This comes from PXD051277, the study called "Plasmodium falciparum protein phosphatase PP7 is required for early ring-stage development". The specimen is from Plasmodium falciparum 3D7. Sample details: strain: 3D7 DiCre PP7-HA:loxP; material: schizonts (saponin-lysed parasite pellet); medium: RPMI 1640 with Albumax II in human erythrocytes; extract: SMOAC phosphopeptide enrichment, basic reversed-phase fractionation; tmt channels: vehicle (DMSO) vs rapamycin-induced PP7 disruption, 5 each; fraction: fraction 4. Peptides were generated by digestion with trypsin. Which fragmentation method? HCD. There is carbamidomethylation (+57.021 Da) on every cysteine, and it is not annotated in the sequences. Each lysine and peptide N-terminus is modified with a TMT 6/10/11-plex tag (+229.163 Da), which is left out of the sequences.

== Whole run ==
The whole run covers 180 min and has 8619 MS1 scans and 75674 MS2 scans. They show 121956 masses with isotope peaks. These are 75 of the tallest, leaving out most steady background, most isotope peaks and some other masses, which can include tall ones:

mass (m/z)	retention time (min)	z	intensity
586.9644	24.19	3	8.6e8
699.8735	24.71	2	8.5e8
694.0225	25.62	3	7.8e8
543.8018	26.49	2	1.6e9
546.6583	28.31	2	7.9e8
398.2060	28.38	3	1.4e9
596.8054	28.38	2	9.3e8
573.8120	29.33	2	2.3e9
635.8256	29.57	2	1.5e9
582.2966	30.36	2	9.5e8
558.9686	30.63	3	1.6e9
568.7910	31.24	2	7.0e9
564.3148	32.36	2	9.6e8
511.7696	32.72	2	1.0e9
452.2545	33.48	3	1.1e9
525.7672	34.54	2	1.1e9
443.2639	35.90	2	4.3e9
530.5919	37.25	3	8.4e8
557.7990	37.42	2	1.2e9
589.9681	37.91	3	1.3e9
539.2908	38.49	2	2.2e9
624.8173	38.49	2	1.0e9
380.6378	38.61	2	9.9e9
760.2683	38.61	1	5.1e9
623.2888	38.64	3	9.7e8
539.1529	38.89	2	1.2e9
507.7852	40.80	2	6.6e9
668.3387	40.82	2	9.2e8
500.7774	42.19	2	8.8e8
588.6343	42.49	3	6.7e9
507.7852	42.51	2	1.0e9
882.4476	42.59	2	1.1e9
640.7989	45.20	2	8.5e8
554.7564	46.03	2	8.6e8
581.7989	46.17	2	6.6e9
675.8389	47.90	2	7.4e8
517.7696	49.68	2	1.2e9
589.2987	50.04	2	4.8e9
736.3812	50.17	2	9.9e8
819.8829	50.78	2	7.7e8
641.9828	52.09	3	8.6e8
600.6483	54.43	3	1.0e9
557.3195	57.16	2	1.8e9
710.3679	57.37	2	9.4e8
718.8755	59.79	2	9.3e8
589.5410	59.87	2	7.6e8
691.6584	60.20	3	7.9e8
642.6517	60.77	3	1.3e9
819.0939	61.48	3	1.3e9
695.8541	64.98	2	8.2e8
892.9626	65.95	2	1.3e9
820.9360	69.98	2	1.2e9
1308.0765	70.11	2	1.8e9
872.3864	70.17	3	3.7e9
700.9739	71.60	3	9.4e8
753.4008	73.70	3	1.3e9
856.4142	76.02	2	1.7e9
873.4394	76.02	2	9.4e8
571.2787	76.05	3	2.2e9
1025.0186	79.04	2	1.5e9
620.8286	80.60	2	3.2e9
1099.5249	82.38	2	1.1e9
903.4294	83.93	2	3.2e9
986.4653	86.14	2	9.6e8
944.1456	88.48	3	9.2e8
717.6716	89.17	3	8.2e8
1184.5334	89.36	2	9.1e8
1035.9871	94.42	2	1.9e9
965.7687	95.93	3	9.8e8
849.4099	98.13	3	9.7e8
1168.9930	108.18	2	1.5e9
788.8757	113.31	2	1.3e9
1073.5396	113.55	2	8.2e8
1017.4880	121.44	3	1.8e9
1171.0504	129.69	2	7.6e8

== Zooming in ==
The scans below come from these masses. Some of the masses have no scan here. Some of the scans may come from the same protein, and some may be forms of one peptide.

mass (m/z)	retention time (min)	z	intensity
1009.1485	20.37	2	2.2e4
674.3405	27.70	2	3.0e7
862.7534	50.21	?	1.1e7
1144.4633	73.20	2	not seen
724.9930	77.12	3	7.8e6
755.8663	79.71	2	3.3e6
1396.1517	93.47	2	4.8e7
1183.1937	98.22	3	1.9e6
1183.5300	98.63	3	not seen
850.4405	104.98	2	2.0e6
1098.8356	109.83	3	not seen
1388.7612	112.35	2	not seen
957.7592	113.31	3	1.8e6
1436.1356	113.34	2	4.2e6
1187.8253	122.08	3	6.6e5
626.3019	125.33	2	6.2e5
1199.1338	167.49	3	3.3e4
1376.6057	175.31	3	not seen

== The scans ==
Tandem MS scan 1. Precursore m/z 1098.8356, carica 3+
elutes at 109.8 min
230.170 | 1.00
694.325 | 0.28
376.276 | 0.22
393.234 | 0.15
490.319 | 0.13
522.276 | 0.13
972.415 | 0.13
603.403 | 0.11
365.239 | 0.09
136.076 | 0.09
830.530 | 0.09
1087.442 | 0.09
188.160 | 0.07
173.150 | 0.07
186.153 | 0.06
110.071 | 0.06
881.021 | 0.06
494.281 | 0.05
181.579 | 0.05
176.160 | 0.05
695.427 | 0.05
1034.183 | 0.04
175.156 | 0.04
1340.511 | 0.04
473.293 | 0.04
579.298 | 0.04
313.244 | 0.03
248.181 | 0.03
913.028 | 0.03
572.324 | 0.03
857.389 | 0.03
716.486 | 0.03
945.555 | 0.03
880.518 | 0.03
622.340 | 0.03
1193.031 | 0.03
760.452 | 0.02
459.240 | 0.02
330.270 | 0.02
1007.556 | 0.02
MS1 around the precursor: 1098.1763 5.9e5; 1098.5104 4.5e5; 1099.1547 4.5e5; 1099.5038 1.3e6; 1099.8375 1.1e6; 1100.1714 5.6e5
Top candidate: YEGDYDDSS(ph)DGAIES(ph)KNNILNK
Reliability: toss-up
Also possible: YEGDYDDS(ph)SDGAIES(ph)KNNILNK, long shot; YEGDYDDS(ph)S(ph)DGAIESKNNILNK, long shot
Protein: Signal recognition particle receptor subunit alpha, putative (PF3D7_1366600, Q8ID42)
Ion assignments (top candidate): y1 376.276; y2 490.319; y3 603.403; y4 716.486; y5 830.530; b1 393.234; b2 522.276; b3 579.298; b4 694.325; b5 857.389; b6 972.415; b7 1087.442; y2-NH3 473.293; a1 365.239; a2 494.281; immonium Y 136.076; tag ion 230.170

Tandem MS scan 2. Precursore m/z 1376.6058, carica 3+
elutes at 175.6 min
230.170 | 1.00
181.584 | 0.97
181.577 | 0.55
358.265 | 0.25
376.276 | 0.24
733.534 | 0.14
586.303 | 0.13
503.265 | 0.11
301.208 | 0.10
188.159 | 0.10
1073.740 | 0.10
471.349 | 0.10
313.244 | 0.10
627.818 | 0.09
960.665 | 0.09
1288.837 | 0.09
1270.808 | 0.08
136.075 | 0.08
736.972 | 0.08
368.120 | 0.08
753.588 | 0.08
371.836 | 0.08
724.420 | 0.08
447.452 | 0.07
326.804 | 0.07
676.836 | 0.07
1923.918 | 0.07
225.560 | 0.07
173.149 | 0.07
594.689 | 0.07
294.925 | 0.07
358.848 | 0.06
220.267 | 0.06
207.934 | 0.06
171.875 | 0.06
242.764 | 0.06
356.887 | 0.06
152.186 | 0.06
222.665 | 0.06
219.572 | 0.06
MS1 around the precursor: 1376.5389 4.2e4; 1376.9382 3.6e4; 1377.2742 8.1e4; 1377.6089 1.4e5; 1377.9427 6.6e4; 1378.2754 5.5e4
Top candidate: unidentified

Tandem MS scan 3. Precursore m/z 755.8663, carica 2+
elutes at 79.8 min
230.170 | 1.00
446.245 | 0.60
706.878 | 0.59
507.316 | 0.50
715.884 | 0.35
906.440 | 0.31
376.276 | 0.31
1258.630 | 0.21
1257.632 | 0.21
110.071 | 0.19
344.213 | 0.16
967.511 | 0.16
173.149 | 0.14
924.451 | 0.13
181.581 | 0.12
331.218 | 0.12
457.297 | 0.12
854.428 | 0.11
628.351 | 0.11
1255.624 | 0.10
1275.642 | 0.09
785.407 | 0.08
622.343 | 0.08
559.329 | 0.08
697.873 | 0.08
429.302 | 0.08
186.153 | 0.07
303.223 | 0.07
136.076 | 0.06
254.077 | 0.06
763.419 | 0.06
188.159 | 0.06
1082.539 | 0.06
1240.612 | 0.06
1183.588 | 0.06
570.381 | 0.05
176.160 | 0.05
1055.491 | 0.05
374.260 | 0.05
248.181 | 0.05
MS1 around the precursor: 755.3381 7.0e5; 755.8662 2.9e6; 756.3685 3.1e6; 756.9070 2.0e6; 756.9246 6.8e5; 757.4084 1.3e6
Top candidate: TDLS(ph)YDMK
Reliability: near certain
Protein: Uncharacterized protein (PF3D7_0411800, Q9U0H2)
Ion assignments: y1 376.276; y2 507.316; y3 622.343; y4 785.407; b1 331.218; b2 446.245; b3 559.329; y5-H3PO4 854.428; y6-H3PO4 967.511; y7-H3PO4 1082.539; b4-H3PO4 628.351; b6-H3PO4 906.440; a1 303.223; precursor-H3PO4 2+ 706.878; immonium Y 136.076; tag ion 230.170

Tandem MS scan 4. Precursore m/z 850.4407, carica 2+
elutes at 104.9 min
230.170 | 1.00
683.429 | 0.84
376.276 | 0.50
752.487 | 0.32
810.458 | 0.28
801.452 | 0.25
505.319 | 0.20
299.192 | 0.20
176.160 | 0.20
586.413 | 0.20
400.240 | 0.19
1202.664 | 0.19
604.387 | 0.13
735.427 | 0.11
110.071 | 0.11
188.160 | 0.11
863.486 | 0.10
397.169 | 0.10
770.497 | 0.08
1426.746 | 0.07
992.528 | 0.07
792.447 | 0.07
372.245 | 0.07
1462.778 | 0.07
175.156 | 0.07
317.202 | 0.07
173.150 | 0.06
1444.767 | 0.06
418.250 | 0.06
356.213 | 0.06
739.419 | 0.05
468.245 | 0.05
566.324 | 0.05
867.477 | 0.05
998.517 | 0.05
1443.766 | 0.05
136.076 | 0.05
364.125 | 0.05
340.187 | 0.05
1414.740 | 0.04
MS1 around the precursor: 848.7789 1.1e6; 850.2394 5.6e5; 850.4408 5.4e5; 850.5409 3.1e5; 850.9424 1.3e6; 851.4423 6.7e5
Top candidate: S(ph)TPLEQMVEK
Reliability: likely
Also possible: ST(ph)PLEQMVEK, long shot
Protein: Elongation of fatty acids protein (PF3D7_0605900, C6KSQ7)
Ion assignments (top candidate): y1 376.276; y2 505.319; y3 604.387; y4 735.427; y5 863.486; y6 992.528; y8 1202.664; b1 397.169; b2-H3PO4 400.240; b5-H3PO4 739.419; b6-H3PO4 867.477; b7-H3PO4 998.517; precursor-H3PO4 2+ 801.452; int(PLE) 340.187; int(PLEQ) 468.245; tag ion 230.170

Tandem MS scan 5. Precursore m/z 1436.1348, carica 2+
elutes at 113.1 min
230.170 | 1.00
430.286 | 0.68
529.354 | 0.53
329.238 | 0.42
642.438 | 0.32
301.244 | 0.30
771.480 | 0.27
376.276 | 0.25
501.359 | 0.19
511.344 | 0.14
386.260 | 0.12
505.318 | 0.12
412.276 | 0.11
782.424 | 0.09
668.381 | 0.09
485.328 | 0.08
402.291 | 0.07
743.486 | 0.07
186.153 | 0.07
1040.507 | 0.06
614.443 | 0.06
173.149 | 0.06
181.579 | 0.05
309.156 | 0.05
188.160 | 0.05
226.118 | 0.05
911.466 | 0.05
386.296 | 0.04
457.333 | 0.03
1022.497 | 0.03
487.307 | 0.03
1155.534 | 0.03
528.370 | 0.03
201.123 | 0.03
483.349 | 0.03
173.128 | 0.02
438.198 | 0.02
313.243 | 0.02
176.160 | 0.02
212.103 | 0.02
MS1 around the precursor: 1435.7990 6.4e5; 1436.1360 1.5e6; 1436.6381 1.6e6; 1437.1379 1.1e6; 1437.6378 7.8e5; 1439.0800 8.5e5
Top candidate: VTVLEPQT(ph)ENS(ph)EDEENYEK
Reliability: near certain
Protein: EMP1 trafficking protein-7 (PTP7, O97336)
Ion assignments: y1 376.276; y2 505.318; y3 668.381; y4 782.424; y5 911.466; y6 1040.507; y7 1155.534; b1 329.238; b2 430.286; b3 529.354; b4 642.438; b5 771.480; y2-H2O 487.307; y6-H2O 1022.497; b2-H2O 412.276; b3-H2O 511.344; a1 301.244; a2 402.291; a3 501.359; a4 614.443; a5 743.486; int(TV-CO) 173.128; int(TV) 201.123; int(PQ) 226.118; tag ion 230.170

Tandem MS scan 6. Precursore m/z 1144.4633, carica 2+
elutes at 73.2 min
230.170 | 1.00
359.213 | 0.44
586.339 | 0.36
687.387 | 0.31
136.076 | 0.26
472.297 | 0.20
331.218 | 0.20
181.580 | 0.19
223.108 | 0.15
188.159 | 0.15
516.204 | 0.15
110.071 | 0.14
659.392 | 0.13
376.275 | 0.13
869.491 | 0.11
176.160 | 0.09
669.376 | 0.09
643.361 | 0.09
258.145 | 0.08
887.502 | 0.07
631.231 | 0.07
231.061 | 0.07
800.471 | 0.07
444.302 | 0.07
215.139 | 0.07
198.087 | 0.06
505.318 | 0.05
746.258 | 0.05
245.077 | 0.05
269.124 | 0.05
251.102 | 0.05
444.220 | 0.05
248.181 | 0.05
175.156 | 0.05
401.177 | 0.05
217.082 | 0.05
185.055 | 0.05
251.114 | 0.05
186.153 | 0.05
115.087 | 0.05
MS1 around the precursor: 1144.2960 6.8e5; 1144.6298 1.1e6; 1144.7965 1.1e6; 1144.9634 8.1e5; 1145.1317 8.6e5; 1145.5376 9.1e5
Top candidate: no confident match

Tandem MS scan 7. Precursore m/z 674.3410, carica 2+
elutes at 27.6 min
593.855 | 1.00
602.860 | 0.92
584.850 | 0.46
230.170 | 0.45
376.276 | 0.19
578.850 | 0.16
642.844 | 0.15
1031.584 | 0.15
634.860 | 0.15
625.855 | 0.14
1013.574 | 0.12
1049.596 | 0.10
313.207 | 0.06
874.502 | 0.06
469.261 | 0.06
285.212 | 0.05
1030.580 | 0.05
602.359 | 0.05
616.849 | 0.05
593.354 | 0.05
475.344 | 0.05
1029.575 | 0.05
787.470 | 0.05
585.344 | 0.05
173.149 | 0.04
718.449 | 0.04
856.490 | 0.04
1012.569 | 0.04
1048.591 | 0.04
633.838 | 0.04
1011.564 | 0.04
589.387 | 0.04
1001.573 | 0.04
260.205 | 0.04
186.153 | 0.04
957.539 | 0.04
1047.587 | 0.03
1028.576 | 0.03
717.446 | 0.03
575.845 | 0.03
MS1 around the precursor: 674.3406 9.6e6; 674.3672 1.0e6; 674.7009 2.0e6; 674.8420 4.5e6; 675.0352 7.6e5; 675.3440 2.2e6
Top candidate: M(ox)S(ph)SQNVK
Reliability: toss-up
Also possible: M(ox)SS(ph)QNVK, toss-up
Protein: Uncharacterized protein (PF3D7_0411800, Q9U0H2)
Ion assignments (top candidate): y1 376.276; y2 475.344; y3 589.387; y4 717.446; tag ion 230.170

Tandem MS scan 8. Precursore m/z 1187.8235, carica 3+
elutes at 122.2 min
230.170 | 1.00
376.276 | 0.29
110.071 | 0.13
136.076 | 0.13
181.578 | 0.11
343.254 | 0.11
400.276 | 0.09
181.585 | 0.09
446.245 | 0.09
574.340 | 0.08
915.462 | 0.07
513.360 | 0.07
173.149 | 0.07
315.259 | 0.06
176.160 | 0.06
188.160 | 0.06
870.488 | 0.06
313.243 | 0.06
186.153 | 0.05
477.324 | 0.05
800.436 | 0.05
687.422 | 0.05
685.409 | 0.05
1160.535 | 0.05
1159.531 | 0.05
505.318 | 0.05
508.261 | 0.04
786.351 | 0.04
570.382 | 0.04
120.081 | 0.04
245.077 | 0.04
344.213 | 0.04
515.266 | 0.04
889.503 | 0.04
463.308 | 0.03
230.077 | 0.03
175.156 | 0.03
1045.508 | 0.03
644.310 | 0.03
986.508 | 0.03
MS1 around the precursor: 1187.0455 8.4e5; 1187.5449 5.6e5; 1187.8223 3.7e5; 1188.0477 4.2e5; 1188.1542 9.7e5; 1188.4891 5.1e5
Top candidate: LGLGDDDEDEDNYMNDFGNHS(ph)NIS(ph)EK
Reliability: likely
Also possible: LGLGDDDEDEDNY(ph)MNDFGNHSNIS(ph)EK, long shot
Protein: IWS1-like protein, putative (PF3D7_1108000, Q8IIS2)
Ion assignments (top candidate): y1 376.276; y2 505.318; b1 343.254; b2 400.276; b3 513.360; b4 570.382; b5 685.409; b6 800.436; b7 915.462; b9 1159.531; y3-H3PO4 574.340; y4-H3PO4 687.422; y4-H3PO4 2+ 344.213; a1 315.259; immonium H 110.071; immonium F 120.081; immonium Y 136.076; tag ion 230.170; b9 13C 1160.535

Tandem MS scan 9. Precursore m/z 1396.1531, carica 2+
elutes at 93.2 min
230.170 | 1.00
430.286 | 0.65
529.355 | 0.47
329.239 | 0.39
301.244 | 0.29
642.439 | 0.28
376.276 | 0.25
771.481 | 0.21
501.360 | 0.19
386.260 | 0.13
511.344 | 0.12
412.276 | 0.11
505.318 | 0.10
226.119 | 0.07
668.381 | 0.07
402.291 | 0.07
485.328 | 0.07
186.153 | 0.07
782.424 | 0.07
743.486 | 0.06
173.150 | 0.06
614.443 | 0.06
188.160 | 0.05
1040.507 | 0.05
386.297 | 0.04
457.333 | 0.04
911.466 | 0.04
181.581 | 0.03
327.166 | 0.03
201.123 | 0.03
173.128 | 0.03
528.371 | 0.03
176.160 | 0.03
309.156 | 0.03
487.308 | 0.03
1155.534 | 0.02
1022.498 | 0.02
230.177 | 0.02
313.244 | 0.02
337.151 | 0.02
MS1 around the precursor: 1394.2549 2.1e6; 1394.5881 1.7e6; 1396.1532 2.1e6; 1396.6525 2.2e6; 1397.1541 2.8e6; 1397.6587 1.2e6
Against scan 5, the neutral mass is about 79.96 Da lighter. Recurring here: that scan's b5, y1, y2, y3, y4, y5, y6 and y7.
Top candidate: VTVLEPQTENS(ph)EDEENYEK
Reliability: toss-up
Also possible: VTVLEPQT(ph)ENSEDEENYEK, toss-up
Protein: EMP1 trafficking protein-7 (PTP7, O97336)
Ion assignments (top candidate): y1 376.276; y2 505.318; y3 668.381; y4 782.424; y5 911.466; y6 1040.507; y7 1155.534; b1 329.239; b2 430.286; b3 529.355; b4 642.439; b5 771.481; y2-H2O 487.308; y6-H2O 1022.498; b2-H2O 412.276; b3-H2O 511.344; a1 301.244; a2 402.291; a3 501.360; a4 614.443; a5 743.486; int(TV-CO) 173.128; int(TV) 201.123; int(PQ) 226.119; int(PQT-H2O) 309.156; int(PQT) 327.166; tag ion 230.170

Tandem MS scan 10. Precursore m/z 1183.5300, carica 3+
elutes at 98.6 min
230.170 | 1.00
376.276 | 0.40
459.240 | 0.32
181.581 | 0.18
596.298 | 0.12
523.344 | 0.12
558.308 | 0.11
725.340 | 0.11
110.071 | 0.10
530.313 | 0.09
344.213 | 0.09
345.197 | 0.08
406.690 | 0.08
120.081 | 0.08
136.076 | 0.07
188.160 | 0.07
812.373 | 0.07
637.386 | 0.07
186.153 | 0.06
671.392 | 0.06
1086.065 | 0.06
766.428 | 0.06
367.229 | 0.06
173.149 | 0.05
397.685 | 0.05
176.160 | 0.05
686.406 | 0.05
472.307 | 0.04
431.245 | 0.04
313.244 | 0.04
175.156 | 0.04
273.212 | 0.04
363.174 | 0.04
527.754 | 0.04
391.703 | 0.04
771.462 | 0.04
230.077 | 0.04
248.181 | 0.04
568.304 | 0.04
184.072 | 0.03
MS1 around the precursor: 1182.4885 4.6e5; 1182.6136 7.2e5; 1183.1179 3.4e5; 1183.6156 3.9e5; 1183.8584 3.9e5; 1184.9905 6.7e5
Top candidate: NDHESLENSGLFNDENAS(ph)DGNNVENFK selected as M+1
Reliability: toss-up
Also possible: NDHESLENS(ph)GLFNDENASDGNNVENFK selected as M+1, long shot
Protein: IWS1-like protein, putative (PF3D7_1108000, Q8IIS2)
Ion assignments (top candidate): y1 376.276; y2 523.344; y3 637.386; y4 766.428; b1 344.213; b2 459.240; b3 596.298; b4 725.340; b4 2+ 363.174; b5 812.373; b5 2+ 406.690; b7 2+ 527.754; b5-H2O 2+ 397.685; a2 431.245; a3 568.304; int(ND) 230.077; immonium H 110.071; immonium F 120.081; tag ion 230.170

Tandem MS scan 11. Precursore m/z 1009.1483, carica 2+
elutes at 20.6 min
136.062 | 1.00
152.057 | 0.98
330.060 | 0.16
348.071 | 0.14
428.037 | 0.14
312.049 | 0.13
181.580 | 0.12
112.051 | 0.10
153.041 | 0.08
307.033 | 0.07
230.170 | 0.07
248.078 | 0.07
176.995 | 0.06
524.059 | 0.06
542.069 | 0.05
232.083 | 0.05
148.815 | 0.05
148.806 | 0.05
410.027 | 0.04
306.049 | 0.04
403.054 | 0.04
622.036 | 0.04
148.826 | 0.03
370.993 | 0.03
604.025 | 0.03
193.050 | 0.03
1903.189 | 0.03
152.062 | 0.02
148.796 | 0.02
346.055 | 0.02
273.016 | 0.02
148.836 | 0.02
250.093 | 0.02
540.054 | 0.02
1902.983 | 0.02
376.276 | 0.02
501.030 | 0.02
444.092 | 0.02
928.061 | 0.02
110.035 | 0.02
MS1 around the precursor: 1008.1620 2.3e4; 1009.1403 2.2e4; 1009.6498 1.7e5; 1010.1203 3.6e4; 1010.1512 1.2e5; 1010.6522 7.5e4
Top candidate: unknown

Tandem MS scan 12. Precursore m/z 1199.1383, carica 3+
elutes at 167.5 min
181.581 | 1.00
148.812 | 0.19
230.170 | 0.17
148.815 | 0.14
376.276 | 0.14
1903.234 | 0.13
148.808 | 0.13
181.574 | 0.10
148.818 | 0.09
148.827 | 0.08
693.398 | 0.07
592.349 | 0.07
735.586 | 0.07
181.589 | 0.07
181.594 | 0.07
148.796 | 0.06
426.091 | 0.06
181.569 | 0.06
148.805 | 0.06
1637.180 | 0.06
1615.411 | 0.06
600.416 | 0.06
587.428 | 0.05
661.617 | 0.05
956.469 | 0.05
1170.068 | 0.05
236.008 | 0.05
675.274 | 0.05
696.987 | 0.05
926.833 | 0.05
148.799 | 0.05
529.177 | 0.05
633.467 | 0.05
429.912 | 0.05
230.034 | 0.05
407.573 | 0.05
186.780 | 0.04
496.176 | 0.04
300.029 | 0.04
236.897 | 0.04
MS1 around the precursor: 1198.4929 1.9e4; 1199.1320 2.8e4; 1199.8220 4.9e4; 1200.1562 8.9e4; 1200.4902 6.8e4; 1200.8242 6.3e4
Top candidate: unknown

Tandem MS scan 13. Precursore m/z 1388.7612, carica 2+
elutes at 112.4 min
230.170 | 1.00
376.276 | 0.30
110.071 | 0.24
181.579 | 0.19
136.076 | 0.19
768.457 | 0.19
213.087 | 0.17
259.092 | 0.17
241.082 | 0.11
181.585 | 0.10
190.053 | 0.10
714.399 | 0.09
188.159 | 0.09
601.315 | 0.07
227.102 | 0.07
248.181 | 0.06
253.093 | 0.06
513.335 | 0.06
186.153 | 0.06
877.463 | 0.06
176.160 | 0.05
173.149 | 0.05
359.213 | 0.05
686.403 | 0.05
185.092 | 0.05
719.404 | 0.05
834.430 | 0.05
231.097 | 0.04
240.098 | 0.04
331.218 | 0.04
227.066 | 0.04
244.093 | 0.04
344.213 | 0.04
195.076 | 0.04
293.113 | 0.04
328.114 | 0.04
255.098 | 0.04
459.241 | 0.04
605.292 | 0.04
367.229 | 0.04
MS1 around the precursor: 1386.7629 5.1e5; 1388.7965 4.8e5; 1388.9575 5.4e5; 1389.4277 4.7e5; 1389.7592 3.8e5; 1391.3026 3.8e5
Top candidate: no confident match

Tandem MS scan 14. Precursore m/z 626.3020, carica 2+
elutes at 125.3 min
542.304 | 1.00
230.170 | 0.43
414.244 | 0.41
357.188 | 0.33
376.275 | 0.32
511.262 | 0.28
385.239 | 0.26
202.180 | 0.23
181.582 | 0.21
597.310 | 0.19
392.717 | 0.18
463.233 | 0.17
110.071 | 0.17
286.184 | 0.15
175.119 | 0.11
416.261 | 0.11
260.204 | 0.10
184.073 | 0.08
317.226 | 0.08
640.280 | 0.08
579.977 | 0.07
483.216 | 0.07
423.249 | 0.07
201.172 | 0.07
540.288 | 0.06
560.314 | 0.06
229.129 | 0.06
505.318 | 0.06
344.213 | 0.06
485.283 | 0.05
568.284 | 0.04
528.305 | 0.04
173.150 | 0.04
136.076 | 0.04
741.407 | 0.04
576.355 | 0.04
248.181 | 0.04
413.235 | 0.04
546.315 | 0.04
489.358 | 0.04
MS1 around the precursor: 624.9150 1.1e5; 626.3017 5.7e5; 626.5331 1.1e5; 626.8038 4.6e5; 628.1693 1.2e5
Top candidate: none found

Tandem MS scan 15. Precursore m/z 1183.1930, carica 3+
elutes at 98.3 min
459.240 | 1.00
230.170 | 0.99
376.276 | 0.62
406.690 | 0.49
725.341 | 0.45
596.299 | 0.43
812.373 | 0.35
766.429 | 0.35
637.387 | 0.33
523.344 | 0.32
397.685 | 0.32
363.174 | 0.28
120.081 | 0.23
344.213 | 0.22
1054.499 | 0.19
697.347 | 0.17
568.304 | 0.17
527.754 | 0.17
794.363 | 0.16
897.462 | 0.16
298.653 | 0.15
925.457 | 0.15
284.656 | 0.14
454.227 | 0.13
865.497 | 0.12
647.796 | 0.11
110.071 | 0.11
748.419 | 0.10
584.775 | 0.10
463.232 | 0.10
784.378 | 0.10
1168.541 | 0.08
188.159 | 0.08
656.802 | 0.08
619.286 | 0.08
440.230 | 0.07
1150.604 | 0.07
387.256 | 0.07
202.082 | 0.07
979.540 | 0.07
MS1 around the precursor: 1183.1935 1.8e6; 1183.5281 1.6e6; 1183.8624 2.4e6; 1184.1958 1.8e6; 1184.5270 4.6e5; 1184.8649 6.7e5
Top candidate: NDHESLENS(ph)GLFNDENASDGNNVENFK
Reliability: very likely
Also possible: NDHESLENSGLFNDENAS(ph)DGNNVENFK, long shot
Protein: IWS1-like protein, putative (PF3D7_1108000, Q8IIS2)
Ion assignments (top candidate): y1 376.276; y2 523.344; y3 637.387; y4 766.429; y5 865.497; y6 979.540; y8 1150.604; b1 344.213; b2 459.240; b3 596.299; b3 2+ 298.653; b4 725.341; b4 2+ 363.174; b5 812.373; b5 2+ 406.690; b6 925.457; b6 2+ 463.232; b7 1054.499; b7 2+ 527.754; b8 1168.541; b8 2+ 584.775; y4-H2O 748.419; b5-H2O 794.363; b5-H2O 2+ 397.685; b6-H2O 2+ 454.227; b9-H3PO4 2+ 619.286; b10-H3PO4 2+ 647.796; a3 568.304; a4 697.347; a5 784.378; a6 897.462; immonium H 110.071; immonium F 120.081; tag ion 230.170

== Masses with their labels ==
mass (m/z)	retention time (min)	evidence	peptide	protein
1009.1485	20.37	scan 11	unlabelled	-
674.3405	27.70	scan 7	M(ox)S(ph)SQNVK (site uncertain)	Uncharacterized protein (Q9U0H2)
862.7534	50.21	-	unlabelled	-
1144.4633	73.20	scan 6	unlabelled	-
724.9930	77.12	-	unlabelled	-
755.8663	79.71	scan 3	TDLS(ph)YDMK	Uncharacterized protein (Q9U0H2)
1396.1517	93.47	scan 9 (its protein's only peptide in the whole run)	VTVLEPQTENS(ph)EDEENYEK (site uncertain)	PTP7 (rests on one peptide)
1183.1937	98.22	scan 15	NDHESLENS(ph)GLFNDENASDGNNVENFK (site uncertain)	IWS1-like protein, putative (Q8IIS2)
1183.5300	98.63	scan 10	NDHESLENSGLFNDENAS(ph)DGNNVENFK selected as M+1 (site uncertain)	IWS1-like protein, putative (Q8IIS2)
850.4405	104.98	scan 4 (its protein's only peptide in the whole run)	S(ph)TPLEQMVEK (site uncertain)	Elongation of fatty acids protein (C6KSQ7) (rests on one peptide)
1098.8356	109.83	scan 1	YEGDYDDSS(ph)DGAIES(ph)KNNILNK (site uncertain)	Signal recognition particle receptor subunit alpha, putative (Q8ID42)
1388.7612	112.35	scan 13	unlabelled	-
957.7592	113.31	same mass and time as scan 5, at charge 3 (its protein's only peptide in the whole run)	VTVLEPQT(ph)ENS(ph)EDEENYEK	PTP7 (rests on one peptide)
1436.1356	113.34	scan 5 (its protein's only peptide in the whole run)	VTVLEPQT(ph)ENS(ph)EDEENYEK	PTP7 (rests on one peptide)
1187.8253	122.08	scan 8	LGLGDDDEDEDNYMNDFGNHS(ph)NIS(ph)EK (site uncertain)	IWS1-like protein, putative (Q8IIS2)
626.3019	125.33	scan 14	unlabelled	-
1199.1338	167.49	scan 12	unlabelled	-
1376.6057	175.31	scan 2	unlabelled	-

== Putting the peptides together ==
- Scans 3 and 7: 2 peptides of Uncharacterized protein (PF3D7_0411800, Q9U0H2). These scans cover residues 587-593 and 868-875 of its 1928 residues.
- Scans 8, 10 and 15: 2 peptides of IWS1-like protein, putative (PF3D7_1108000, Q8IIS2). These scans cover residues 8-34 and 267-292 of its 568 residues.